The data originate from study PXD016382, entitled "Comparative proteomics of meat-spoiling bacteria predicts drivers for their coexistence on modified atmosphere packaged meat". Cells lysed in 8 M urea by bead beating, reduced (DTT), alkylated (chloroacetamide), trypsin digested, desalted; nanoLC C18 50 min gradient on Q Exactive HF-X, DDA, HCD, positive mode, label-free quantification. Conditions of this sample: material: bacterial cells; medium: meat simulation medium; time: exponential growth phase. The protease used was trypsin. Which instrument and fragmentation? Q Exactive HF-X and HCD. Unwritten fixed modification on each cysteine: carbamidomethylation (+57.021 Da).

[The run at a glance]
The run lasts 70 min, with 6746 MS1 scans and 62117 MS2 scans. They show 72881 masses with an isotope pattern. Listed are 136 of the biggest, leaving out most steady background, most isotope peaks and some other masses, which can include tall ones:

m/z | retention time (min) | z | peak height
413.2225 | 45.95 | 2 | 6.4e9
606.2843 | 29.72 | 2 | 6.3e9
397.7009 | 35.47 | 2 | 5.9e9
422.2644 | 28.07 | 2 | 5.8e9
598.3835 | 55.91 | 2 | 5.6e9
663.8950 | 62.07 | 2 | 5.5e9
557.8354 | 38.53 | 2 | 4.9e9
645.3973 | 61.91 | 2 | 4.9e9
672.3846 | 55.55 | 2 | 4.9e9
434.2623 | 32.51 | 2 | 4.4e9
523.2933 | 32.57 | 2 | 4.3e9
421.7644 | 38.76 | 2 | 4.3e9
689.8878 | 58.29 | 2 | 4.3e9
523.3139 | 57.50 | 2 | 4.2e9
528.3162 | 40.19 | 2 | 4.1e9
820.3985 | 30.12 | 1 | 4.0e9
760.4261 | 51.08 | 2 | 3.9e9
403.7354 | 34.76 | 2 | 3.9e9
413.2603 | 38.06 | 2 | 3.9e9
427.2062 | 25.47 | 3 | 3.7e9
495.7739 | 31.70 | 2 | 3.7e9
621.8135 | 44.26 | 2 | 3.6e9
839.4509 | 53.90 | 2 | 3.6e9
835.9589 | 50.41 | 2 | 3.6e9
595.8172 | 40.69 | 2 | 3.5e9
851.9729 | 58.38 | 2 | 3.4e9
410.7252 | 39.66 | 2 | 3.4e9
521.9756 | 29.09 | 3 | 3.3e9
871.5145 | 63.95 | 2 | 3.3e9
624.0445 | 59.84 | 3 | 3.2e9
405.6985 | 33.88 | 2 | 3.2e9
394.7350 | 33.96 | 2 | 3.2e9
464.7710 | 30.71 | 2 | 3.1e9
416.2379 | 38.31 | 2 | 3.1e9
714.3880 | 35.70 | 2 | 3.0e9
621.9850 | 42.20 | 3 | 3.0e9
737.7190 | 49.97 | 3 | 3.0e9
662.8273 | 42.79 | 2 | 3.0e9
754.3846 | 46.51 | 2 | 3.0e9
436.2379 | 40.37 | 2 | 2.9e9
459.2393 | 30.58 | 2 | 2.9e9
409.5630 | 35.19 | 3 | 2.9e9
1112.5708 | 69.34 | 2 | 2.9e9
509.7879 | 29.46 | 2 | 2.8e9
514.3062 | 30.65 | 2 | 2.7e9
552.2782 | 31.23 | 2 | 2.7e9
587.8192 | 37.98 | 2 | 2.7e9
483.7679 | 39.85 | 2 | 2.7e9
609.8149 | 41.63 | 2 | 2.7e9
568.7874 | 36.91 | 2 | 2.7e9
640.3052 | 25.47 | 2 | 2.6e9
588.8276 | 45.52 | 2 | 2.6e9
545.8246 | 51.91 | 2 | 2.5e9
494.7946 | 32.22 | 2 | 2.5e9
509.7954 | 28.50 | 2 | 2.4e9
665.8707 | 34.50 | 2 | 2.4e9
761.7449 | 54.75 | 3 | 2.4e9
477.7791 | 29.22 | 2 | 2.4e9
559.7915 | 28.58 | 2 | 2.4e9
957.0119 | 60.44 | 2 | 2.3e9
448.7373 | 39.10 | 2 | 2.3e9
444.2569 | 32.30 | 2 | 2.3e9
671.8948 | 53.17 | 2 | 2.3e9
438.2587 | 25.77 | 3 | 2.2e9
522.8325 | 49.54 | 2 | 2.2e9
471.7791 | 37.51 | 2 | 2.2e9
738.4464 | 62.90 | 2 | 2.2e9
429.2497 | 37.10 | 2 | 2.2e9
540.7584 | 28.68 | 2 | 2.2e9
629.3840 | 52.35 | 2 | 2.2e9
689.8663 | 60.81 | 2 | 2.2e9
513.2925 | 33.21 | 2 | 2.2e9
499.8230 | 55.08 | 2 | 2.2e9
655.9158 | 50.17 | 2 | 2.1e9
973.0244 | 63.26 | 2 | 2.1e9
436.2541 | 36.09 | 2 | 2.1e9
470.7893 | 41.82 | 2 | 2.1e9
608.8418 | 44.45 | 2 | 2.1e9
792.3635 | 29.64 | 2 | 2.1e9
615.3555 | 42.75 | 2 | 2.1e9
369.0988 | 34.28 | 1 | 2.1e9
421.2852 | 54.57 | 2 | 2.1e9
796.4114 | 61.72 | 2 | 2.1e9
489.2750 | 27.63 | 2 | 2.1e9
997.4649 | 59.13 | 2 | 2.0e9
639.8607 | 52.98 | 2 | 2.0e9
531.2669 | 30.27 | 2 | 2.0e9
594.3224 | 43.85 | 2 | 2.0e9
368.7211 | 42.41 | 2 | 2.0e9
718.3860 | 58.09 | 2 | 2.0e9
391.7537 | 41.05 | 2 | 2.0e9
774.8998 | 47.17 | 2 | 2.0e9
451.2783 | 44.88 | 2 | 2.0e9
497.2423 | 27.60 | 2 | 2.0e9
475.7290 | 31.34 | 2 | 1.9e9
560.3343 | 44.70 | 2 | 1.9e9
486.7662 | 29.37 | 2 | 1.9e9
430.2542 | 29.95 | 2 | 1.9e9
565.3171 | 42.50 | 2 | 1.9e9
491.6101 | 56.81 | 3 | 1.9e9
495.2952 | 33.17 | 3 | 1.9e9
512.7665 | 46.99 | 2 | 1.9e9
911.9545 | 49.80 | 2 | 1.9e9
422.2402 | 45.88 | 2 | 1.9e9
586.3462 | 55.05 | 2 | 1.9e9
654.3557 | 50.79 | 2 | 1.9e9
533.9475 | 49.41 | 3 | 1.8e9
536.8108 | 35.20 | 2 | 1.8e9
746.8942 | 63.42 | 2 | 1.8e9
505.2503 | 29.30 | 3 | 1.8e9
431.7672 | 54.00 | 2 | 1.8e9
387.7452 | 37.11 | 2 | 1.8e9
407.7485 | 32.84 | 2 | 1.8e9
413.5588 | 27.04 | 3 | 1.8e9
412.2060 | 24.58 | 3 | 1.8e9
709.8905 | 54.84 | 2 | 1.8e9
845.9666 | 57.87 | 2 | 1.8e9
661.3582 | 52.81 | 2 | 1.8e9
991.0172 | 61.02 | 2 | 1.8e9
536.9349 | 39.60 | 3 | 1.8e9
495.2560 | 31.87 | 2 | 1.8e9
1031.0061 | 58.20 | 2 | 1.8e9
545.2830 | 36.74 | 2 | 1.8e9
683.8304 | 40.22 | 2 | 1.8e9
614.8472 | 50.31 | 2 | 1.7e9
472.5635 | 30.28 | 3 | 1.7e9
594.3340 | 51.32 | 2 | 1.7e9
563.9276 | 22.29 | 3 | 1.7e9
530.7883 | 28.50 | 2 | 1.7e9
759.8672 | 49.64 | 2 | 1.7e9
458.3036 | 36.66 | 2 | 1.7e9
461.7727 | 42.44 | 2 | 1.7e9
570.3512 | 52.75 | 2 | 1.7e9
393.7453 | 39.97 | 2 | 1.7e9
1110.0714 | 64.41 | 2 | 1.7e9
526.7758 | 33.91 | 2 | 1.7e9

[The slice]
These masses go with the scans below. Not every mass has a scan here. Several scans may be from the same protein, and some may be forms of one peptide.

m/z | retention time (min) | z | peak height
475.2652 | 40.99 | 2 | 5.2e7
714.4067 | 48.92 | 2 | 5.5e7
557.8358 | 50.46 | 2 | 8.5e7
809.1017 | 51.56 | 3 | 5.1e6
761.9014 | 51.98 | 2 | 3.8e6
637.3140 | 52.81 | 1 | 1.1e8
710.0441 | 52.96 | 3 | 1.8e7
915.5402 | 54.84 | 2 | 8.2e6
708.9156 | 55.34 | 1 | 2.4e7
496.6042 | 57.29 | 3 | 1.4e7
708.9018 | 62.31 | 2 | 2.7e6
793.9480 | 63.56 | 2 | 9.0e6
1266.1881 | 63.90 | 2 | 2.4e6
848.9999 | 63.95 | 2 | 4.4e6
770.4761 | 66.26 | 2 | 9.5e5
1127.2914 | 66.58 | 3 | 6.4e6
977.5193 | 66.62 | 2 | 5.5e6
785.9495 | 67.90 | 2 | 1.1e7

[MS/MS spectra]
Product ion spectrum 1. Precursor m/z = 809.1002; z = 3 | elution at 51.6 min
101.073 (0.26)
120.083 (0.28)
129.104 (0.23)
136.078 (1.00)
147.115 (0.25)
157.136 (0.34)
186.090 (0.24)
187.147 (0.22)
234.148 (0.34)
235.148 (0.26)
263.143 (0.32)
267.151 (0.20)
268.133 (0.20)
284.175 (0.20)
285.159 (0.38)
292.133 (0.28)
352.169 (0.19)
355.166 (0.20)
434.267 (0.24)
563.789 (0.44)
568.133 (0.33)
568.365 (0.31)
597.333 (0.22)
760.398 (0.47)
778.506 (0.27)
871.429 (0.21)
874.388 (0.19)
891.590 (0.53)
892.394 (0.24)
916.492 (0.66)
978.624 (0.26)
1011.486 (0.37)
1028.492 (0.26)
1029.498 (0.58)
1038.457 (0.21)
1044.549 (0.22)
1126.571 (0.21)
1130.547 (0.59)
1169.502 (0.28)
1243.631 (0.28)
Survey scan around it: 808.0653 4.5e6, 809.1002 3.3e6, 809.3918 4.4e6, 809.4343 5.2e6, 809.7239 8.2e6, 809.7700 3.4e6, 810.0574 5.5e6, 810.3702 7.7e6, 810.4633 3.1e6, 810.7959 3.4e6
Fragment matches:
m/z 147.12: y1+
m/z 234.15: y2+
m/z 434.27: y4+
m/z 597.33: y5+
m/z 760.40: y6+
m/z 916.49: y8+
m/z 1044.55: y9+
m/z 568.37: b5+
m/z 778.51: b7+
m/z 891.59: b8+
m/z 978.62: b9+
m/z 129.10: y1-H2O+
m/z 157.14: a2+
m/z 285.16: QGV internal
m/z 101.07: Imm-Q
m/z 136.08: Imm-Y
ID: ALNLRPIISCNEQGVYYTVSK 99%
From: DegV family protein (CKN69_08590, A0A5F0MEI5)

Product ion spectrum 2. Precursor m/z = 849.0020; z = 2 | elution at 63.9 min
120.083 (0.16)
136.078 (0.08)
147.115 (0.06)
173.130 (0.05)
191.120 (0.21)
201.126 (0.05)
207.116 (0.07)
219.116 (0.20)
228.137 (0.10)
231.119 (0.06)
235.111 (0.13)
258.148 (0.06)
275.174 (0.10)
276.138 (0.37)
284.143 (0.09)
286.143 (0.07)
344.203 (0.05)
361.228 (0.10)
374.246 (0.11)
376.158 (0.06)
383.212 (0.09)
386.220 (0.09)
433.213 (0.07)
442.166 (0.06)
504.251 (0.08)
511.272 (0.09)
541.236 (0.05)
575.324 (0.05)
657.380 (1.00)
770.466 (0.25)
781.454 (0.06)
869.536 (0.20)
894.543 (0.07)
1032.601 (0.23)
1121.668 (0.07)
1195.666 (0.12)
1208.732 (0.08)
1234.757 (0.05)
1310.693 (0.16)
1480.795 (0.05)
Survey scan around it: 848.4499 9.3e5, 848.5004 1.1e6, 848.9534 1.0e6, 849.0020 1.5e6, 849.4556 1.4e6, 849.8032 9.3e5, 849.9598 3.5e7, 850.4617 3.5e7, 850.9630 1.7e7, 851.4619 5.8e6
Fragment matches:
m/z 147.12: y1+
m/z 781.45: y7+
m/z 894.54: y8+
m/z 1121.67: y10+
m/z 1234.76: y11+
m/z 235.11: b2+
m/z 575.32: b5+
m/z 207.12: a2+
m/z 120.08: Imm-F
m/z 136.08: Imm-Y
ID: SFVQLQVISAYSLLK at M+1 90%
From: DNA polymerase III subunit alpha (CKN69_10565, A0A7Z8CY54)

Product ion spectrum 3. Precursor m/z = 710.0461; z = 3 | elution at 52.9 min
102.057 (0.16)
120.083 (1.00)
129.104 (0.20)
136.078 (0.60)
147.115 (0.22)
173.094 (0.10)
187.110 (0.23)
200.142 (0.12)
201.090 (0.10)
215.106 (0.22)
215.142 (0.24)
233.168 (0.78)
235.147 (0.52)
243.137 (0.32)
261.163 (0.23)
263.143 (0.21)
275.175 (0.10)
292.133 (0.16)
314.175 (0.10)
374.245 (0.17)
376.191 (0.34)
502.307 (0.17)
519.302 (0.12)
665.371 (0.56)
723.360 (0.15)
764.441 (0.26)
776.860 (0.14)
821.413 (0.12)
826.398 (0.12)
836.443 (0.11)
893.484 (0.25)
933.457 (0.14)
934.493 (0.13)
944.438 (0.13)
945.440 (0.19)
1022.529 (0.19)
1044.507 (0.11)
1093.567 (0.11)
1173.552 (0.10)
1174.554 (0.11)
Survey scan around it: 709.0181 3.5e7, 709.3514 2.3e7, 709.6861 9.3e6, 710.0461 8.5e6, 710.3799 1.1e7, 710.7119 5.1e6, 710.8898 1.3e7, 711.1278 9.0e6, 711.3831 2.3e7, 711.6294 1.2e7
Fragment matches:
m/z 147.12: y1+
m/z 374.25: y3+
m/z 502.31: y4+
m/z 665.37: y5+
m/z 764.44: y6+
m/z 893.48: y7+
m/z 1022.53: y8+
m/z 1093.57: y9+
m/z 263.14: b2+
m/z 821.41: b7+
m/z 934.49: b8+
m/z 129.10: y1-H2O+
m/z 235.15: a2+
m/z 173.09: TA internal
m/z 187.11: VD-CO internal
m/z 201.09: AE internal
m/z 215.11: VD internal
m/z 215.14: IT internal
m/z 292.13: YQ internal
m/z 102.06: Imm-E
m/z 136.08: Imm-Y
ID: VYTDKVDITAEEVYQNLK 90%
From: DegV family protein (CKN69_08590, A0A5F0MEI5)

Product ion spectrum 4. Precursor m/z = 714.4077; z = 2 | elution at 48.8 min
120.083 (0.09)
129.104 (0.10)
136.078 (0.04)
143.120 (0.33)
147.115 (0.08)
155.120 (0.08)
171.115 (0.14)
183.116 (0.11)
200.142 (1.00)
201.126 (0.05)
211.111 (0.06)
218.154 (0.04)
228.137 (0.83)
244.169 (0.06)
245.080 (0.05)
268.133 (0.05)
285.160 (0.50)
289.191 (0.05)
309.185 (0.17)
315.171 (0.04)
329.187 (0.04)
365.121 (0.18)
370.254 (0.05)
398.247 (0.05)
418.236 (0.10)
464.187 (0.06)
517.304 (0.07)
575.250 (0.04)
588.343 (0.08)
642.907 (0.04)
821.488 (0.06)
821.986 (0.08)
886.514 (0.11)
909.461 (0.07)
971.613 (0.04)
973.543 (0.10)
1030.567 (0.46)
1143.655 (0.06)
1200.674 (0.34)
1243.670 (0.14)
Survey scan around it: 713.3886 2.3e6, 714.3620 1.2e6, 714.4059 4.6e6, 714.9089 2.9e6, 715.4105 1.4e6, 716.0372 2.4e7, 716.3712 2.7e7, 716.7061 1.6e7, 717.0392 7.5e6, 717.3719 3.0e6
Fragment matches:
m/z 147.12: y1+
m/z 218.15: y2+
m/z 289.19: y3+
m/z 418.24: y4+
m/z 517.30: y5+
m/z 588.34: y6+
m/z 886.51: y9+
m/z 973.54: y10+
m/z 1030.57: y11+
m/z 1143.66: y12+
m/z 1200.67: y13+
m/z 228.14: b2+
m/z 285.16: b3+
m/z 398.25: b4+
m/z 129.10: y1-H2O+
m/z 201.13: y2-NH3+
m/z 211.11: b2-NH3+
m/z 268.13: b3-NH3+
m/z 200.14: a2+
m/z 143.12: IG-CO internal
m/z 171.12: IG internal
m/z 315.17: GIGS internal
ID: NIGIGSGIQAVEAAK 99%
From: DegV family protein (CKN69_08590, A0A5F0MEI5)

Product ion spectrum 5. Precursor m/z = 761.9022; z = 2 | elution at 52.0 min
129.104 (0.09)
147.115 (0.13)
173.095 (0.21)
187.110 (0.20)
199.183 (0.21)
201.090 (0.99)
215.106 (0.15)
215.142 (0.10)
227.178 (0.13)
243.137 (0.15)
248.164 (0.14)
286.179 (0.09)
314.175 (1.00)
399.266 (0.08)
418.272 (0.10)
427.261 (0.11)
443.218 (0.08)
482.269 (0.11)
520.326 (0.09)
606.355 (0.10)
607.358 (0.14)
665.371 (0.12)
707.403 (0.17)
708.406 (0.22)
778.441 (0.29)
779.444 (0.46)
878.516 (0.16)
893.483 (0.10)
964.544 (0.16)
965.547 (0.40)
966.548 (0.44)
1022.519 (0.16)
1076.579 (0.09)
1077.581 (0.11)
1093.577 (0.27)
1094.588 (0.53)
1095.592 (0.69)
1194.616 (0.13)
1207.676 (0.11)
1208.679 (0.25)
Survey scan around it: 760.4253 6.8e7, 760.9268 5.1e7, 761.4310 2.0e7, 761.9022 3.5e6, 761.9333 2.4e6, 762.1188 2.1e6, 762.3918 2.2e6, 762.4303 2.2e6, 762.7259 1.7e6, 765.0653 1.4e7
Fragment matches:
m/z 147.12: y1+
m/z 665.37: y5+
m/z 893.48: y7+
m/z 1022.52: y8+
m/z 1093.58: y9+
m/z 1194.62: y10+
m/z 215.11: b2+
m/z 129.10: y1-H2O+
m/z 482.27: b5-H2O+
m/z 187.11: a2+
m/z 1094.59: y9+ iso1
m/z 1095.59: y9+ iso2
ID: VDITAEEVYQNLK at M+1 90%
From: DegV family protein (CKN69_08590, A0A5F0MEI5)

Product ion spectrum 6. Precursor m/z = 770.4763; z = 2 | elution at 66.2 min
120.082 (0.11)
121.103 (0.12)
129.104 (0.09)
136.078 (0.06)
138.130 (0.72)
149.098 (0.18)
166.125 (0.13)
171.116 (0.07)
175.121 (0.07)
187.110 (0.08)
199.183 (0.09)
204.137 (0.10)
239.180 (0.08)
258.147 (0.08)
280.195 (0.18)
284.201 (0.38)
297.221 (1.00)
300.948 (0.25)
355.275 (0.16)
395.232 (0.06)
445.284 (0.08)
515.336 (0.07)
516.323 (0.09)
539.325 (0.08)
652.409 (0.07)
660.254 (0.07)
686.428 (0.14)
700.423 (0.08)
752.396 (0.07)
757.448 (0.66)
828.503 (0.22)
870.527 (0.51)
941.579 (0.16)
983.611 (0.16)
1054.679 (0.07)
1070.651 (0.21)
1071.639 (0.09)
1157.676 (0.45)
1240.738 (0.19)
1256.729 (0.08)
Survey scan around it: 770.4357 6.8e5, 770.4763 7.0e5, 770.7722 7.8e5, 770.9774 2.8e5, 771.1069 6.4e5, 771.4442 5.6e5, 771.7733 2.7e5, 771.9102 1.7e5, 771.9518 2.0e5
Fragment matches:
m/z 175.12: y1+
m/z 515.34: y4+
m/z 700.42: y6+
m/z 757.45: y7+
m/z 870.53: y8+
m/z 983.61: y9+
m/z 1070.65: y10+
m/z 1157.68: y11+
m/z 171.12: b2+
m/z 284.20: b3+
m/z 539.33: b6-H2O+
m/z 652.41: b7-H2O+
ID: IGLVSSILGNALNLR 99%
From: DegV family protein (CKN69_08590, A0A5F0MEI5)

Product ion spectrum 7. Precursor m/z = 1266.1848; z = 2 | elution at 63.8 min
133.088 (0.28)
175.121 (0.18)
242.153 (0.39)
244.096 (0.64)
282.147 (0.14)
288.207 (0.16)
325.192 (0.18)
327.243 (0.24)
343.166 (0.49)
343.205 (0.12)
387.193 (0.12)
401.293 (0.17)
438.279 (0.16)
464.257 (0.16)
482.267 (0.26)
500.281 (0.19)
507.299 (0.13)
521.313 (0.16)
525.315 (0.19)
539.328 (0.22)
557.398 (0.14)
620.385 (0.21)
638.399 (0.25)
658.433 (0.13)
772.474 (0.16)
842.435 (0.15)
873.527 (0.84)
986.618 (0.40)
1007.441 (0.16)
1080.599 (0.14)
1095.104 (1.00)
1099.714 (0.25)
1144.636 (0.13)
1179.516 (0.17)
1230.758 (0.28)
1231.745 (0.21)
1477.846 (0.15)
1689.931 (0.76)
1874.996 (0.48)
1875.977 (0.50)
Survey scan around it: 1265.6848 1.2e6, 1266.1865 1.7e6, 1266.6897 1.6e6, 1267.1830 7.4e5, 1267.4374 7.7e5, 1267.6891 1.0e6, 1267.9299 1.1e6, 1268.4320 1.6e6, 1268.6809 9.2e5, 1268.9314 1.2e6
Fragment matches:
m/z 1080.60: y9+
m/z 1477.85: y13+
m/z 1689.93: y15+
m/z 1095.10: y20++
m/z 1144.64: y21++
m/z 244.10: b2+
m/z 343.17: b3+
m/z 842.44: b8+
m/z 387.19: PTTS internal
m/z 500.28: PTTSL internal
ID: NEVPTTSLPDGQVITDIFESIKK 60% or another sequence or form 40%
From: DegV family protein (CKN69_08590, A0A5F0MEI5), if the peptide is right

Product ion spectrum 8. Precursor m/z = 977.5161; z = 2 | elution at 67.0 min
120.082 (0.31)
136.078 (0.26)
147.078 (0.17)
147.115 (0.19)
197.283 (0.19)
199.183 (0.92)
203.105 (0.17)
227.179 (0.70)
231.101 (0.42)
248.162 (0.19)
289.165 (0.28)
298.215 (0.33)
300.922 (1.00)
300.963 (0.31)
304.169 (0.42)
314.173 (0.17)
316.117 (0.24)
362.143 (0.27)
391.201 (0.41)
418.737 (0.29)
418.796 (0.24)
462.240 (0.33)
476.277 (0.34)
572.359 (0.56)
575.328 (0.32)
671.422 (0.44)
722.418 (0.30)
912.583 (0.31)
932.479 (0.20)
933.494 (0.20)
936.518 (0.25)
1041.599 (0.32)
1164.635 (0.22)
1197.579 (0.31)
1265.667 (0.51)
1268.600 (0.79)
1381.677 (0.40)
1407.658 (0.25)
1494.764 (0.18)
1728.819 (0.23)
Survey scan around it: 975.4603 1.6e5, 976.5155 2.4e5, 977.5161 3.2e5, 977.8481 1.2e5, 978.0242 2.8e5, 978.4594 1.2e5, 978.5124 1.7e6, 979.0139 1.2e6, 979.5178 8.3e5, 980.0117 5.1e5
Fragment matches:
m/z 147.12: y1+
m/z 248.16: y2+
m/z 476.28: y4+
m/z 722.42: y6+
m/z 936.52: y8+
m/z 1164.64: y10+
m/z 1265.67: y11+
m/z 227.18: b2+
m/z 298.22: b3+
m/z 199.18: a2+
m/z 314.17: IAE internal
m/z 316.12: AED internal
m/z 120.08: Imm-F
ID: LIAEDFTDLDVFVLDTK 99%
From: DegV family protein (CKN69_08590, A0A5F0MEI5)
Probable second peptide in the scan: NYLALIASTDMQEFLAR [z=2] - b3+ 391.20, b4+ 462.24, b5+ 575.33, y10+ 1197.58

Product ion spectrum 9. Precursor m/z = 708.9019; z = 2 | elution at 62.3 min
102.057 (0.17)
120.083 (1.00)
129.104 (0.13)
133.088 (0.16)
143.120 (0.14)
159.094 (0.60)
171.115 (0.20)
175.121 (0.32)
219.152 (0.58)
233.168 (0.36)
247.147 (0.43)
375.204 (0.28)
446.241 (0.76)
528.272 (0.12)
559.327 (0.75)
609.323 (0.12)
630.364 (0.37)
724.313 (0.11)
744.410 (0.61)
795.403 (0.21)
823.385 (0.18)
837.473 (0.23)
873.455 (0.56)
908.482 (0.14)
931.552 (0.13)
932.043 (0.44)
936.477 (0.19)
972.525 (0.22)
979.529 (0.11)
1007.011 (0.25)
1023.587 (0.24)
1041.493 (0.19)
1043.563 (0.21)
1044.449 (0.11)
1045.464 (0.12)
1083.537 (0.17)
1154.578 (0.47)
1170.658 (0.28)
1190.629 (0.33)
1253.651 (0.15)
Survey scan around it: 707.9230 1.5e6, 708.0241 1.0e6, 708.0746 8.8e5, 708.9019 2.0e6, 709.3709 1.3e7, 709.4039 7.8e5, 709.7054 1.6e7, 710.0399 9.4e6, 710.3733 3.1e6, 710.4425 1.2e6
Fragment matches:
m/z 837.47: y7+
m/z 1023.59: y9+
m/z 1170.66: y10+
m/z 247.15: b2+
m/z 375.20: y6-NH3++
m/z 219.15: a2+
m/z 120.08: Imm-F
ID: VFFSVATLEYLK 90%
From: DegV family protein (CKN69_08590, A0A5F0MEI5)

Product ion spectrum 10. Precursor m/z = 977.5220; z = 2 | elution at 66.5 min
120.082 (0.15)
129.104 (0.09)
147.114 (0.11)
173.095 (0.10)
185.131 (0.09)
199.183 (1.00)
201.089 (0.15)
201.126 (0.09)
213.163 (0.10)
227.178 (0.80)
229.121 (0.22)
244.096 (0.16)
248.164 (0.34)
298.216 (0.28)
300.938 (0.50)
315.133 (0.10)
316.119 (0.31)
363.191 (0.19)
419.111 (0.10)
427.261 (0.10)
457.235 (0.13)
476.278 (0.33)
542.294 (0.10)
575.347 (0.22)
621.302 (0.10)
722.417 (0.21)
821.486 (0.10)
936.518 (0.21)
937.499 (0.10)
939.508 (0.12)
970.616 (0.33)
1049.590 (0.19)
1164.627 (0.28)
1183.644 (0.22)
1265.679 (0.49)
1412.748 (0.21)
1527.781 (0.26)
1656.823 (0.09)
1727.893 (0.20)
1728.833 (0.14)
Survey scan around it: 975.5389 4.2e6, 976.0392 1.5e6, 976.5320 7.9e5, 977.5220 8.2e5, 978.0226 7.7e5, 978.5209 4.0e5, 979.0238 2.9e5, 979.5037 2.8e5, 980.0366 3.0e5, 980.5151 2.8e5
The same precursor as scan 8 and at about the same time. Recurring here: that scan's b3+, y1+, y2+, y4+, y6+, y8+, y10+ and y11+.
Fragment matches:
m/z 147.11: y1+
m/z 248.16: y2+
m/z 363.19: y3+
m/z 476.28: y4+
m/z 575.35: y5+
m/z 722.42: y6+
m/z 821.49: y7+
m/z 936.52: y8+
m/z 1164.63: y10+
m/z 1265.68: y11+
m/z 1412.75: y12+
m/z 1527.78: y13+
m/z 1656.82: y14+
m/z 227.18: b2+
m/z 298.22: b3+
m/z 427.26: b4+
m/z 542.29: b5+
m/z 129.10: y1-H2O+
m/z 199.18: a2+
m/z 173.10: AE-CO internal
m/z 185.13: IA internal
m/z 201.09: AE internal
m/z 201.13: DL-CO internal
m/z 213.16: VL internal
m/z 229.12: DL internal
m/z 316.12: AED internal
m/z 120.08: Imm-F
ID: LIAEDFTDLDVFVLDTK 99%
From: DegV family protein (CKN69_08590, A0A5F0MEI5)

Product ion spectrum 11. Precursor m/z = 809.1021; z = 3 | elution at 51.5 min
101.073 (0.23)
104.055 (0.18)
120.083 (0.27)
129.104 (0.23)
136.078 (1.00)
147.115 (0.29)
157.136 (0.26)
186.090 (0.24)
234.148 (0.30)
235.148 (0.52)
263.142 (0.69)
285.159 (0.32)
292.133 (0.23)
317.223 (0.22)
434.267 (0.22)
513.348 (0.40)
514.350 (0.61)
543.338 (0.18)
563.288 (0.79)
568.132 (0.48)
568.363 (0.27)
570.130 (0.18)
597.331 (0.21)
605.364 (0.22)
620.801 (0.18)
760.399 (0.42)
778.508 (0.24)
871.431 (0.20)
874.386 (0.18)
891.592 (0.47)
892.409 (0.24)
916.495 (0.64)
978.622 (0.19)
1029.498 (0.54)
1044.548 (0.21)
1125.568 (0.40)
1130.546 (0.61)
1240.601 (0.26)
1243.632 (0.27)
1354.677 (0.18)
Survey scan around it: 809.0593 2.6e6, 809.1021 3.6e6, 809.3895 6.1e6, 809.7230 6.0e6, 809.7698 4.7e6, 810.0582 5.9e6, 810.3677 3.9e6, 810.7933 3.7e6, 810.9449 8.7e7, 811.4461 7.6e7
The same precursor as scan 1 and at about the same time. The peaks in common include scan 1's b9+, y1+, y2+, y4+, y5+, y6+, y8+ and y9+.
Fragment matches:
m/z 147.12: y1+
m/z 234.15: y2+
m/z 434.27: y4+
m/z 597.33: y5+
m/z 760.40: y6+
m/z 916.50: y8+
m/z 1044.55: y9+
m/z 568.36: b5+
m/z 778.51: b7+
m/z 891.59: b8+
m/z 978.62: b9+
m/z 129.10: y1-H2O+
m/z 157.14: a2+
m/z 285.16: QGV internal
m/z 101.07: Imm-Q
m/z 136.08: Imm-Y
ID: ALNLRPIISCNEQGVYYTVSK 99%
From: DegV family protein (CKN69_08590, A0A5F0MEI5)

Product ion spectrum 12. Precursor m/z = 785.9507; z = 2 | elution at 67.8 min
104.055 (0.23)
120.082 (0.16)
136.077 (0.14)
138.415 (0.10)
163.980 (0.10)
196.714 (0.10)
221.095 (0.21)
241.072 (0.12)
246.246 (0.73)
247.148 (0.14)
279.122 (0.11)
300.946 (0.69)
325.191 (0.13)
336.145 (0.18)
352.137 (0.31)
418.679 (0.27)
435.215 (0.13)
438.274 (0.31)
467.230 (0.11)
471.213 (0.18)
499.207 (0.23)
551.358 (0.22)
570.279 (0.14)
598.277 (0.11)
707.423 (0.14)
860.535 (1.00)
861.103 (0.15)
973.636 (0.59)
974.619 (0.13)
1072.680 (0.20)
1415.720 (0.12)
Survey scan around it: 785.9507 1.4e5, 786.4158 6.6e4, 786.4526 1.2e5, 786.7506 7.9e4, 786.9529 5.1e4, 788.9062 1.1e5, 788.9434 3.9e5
Fragment matches:
m/z 860.54: y7+
m/z 1072.68: y9+
m/z 221.10: b2+
m/z 352.14: b3+
m/z 499.21: b4+
m/z 598.28: b5+
m/z 471.21: a4+
m/z 570.28: a5+
m/z 325.19: PLN internal
m/z 336.15: GMF internal
m/z 435.22: GMFV internal
m/z 438.27: IPLN internal
m/z 551.36: PLNII internal
m/z 104.06: Imm-M
m/z 120.08: Imm-F
m/z 136.08: Imm-Y
ID: YGMFVIPLNIIYK 90%
From: DegV family protein (CKN69_08590, A0A5F0MEI5)

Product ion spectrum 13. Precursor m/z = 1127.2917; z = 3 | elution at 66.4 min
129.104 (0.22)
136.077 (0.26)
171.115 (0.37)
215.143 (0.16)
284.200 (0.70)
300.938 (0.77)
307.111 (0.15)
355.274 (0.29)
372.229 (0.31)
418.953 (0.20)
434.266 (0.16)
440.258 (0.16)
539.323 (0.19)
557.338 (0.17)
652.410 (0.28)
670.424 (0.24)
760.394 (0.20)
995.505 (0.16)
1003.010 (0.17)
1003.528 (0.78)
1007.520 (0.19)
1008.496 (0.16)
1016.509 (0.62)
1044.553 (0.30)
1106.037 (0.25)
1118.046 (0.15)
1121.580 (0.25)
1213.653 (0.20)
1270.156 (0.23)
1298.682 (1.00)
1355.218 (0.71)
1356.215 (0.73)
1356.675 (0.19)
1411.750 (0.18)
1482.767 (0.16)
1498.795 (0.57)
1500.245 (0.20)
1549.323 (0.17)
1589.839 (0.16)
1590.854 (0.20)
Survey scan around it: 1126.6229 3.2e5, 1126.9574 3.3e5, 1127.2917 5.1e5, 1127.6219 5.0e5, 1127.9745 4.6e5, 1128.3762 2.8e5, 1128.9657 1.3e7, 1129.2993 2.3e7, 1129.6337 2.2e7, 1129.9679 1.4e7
Fragment matches:
m/z 434.27: y4+
m/z 760.39: y6+
m/z 1044.55: y9+
m/z 1007.52: y17++
m/z 1270.16: y22++
m/z 1298.68: y23++
m/z 1355.22: y24++
m/z 1411.75: y25++
m/z 1498.80: y27++
m/z 171.12: b2+
m/z 284.20: b3+
m/z 557.34: b6+
m/z 670.42: b7+
m/z 129.10: y1-H2O+
m/z 539.32: b6-H2O+
m/z 652.41: b7-H2O+
m/z 136.08: Imm-Y
ID: IGLVSSILGNALNLRPIISCNEQGVYYTVSK at M+1 90%
From: DegV family protein (CKN69_08590, A0A5F0MEI5)

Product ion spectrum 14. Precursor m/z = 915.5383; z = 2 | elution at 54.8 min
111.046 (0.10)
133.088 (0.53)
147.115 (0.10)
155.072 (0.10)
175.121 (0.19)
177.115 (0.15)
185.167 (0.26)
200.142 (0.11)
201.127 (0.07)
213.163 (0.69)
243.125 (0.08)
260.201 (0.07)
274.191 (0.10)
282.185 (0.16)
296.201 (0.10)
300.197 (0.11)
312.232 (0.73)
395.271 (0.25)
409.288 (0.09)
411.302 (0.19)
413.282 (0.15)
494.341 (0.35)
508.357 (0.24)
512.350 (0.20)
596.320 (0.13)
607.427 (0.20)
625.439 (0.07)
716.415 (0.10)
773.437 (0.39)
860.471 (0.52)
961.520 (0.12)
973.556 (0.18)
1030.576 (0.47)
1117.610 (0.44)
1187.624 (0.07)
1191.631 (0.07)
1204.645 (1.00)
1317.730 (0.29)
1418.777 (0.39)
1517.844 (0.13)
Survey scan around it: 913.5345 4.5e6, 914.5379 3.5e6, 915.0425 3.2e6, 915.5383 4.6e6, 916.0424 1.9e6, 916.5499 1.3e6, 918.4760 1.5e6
Fragment matches:
m/z 175.12: y1+
m/z 274.19: y2+
m/z 716.42: y6+
m/z 773.44: y7+
m/z 860.47: y8+
m/z 973.56: y9+
m/z 1030.58: y10+
m/z 1117.61: y11+
m/z 1204.65: y12+
m/z 1317.73: y13+
m/z 1418.78: y14+
m/z 1517.84: y15+
m/z 213.16: b2+
m/z 312.23: b3+
m/z 411.30: b4+
m/z 512.35: b5+
m/z 625.44: b6+
m/z 1187.62: y12-NH3+
m/z 494.34: b5-H2O+
m/z 607.43: b6-H2O+
m/z 185.17: a2+
m/z 201.13: VT internal
m/z 282.19: VVT-H2O internal
m/z 300.20: VVT internal
m/z 413.28: IVVT internal
ID: VIVVTISSGLSGTNNLVR at M+1 99%
From: DegV family protein (CKN69_08590, A0A5F0MEI5)

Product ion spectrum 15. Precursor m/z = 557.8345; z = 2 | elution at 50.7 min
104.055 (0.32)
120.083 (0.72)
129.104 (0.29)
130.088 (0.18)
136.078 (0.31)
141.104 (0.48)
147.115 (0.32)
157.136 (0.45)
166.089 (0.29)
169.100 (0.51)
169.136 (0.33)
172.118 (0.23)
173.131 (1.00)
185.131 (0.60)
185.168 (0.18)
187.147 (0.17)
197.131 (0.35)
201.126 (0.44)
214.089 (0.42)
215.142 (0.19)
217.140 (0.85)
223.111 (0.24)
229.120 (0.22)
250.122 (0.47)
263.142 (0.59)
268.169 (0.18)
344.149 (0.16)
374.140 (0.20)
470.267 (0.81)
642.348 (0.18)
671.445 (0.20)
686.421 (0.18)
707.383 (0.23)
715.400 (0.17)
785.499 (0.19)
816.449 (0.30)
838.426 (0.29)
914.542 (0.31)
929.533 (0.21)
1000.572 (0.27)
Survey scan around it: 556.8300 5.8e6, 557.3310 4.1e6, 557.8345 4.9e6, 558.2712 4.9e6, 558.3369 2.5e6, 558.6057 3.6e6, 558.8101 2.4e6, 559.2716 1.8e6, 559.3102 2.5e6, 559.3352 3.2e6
Fragment matches:
m/z 147.12: y1+
m/z 785.50: y7+
m/z 914.54: y8+
m/z 201.13: b2+
m/z 129.10: y1-H2O+
m/z 130.09: y1-NH3+
m/z 173.13: a2+
ID: SLENAIQLVK 90%
From: DegV family protein (CKN69_08590, A0A5F0MEI5)

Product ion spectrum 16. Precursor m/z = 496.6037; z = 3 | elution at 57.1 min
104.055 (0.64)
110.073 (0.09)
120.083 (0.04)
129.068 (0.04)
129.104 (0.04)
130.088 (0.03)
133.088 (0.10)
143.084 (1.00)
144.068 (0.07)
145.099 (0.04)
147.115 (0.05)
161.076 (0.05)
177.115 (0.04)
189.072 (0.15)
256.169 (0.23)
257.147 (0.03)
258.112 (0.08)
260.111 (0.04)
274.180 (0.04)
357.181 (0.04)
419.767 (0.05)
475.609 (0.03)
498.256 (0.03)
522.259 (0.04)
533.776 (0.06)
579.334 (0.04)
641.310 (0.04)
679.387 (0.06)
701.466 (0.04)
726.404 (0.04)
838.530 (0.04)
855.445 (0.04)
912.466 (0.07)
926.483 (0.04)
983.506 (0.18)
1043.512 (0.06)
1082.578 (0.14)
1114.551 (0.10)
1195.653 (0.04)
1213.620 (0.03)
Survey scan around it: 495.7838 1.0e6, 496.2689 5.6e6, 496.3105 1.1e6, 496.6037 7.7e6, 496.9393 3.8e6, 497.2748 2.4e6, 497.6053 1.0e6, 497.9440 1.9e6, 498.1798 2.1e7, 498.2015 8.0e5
Fragment matches: none made
ID: no peptide assigned

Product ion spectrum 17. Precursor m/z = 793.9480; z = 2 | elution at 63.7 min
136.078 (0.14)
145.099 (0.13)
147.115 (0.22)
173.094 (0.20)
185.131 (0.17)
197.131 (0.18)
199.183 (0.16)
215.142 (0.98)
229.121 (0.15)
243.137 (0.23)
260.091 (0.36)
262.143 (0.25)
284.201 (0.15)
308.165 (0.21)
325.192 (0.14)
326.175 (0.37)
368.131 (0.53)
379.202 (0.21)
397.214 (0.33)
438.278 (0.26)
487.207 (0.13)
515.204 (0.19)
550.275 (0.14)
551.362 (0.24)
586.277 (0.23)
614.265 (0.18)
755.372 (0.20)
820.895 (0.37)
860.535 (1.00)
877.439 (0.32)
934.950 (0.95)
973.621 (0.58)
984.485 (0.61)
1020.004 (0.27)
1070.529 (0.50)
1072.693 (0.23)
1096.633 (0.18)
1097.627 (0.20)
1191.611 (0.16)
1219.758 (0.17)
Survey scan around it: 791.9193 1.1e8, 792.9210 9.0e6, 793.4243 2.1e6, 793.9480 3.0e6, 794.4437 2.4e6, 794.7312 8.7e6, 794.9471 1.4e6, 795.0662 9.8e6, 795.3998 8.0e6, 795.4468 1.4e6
Relative to scan 12, this peptide measures about 15.99 Da heavier. Shared peaks include scan 12's y7+ and y9+. Moved by the same mass: scan 12's b3+ to 368.13, b4+ to 515.20, b5+ to 614.27.
Fragment matches:
m/z 147.12: y1+
m/z 860.54: y7+
m/z 973.62: y8+
m/z 1072.69: y9+
m/z 1219.76: y10+
m/z 368.13: b3+
m/z 515.20: b4+
m/z 614.27: b5+
m/z 550.28: b5-CH4SO+
m/z 487.21: a4+
m/z 586.28: a5+
m/z 325.19: PLN internal
m/z 438.28: IPLN internal
m/z 551.36: PLNII internal
m/z 136.08: Imm-Y
ID: YGM[Oxidation]FVIPLNIIYK 90%
From: DegV family protein (CKN69_08590, A0A5F0MEI5)

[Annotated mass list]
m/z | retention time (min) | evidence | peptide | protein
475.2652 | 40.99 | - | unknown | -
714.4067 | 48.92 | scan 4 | NIGIGSGIQAVEAAK | DegV family protein (A0A5F0MEI5)
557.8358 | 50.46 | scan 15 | SLENAIQLVK | DegV family protein (A0A5F0MEI5)
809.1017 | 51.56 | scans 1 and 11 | ALNLRPIISCNEQGVYYTVSK | DegV family protein (A0A5F0MEI5)
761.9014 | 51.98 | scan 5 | VDITAEEVYQNLK at M+1 | DegV family protein (A0A5F0MEI5)
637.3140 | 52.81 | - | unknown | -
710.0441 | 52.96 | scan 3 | VYTDKVDITAEEVYQNLK | DegV family protein (A0A5F0MEI5)
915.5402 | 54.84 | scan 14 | VIVVTISSGLSGTNNLVR at M+1 | DegV family protein (A0A5F0MEI5)
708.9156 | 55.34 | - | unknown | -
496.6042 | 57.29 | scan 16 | unknown | -
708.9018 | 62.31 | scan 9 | VFFSVATLEYLK | DegV family protein (A0A5F0MEI5)
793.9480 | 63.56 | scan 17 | YGM[Oxidation]FVIPLNIIYK | DegV family protein (A0A5F0MEI5)
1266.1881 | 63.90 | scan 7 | NEVPTTSLPDGQVITDIFESIKK (uncertain) | DegV family protein (A0A5F0MEI5), if the peptide is right
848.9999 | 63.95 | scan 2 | SFVQLQVISAYSLLK at M+1 | DNA polymerase III subunit alpha (A0A7Z8CY54)
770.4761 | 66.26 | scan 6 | IGLVSSILGNALNLR | DegV family protein (A0A5F0MEI5)
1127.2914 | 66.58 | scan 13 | IGLVSSILGNALNLRPIISCNEQGVYYTVSK at M+1 | DegV family protein (A0A5F0MEI5)
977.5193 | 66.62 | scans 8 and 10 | LIAEDFTDLDVFVLDTK | DegV family protein (A0A5F0MEI5)
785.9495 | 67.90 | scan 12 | YGMFVIPLNIIYK | DegV family protein (A0A5F0MEI5)

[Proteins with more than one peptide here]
- Scans 1, 3, 4, 5, 6, 8, 9, 10, 11, 12, 13, 14, 15 and 17: 11 peptides of DegV family protein (CKN69_08590, A0A5F0MEI5). These scans cover residues 24-36, 39-56, 85-134, 158-169, 174-204 and 211-220 of its 285 residues. Scan 7 may belong here too.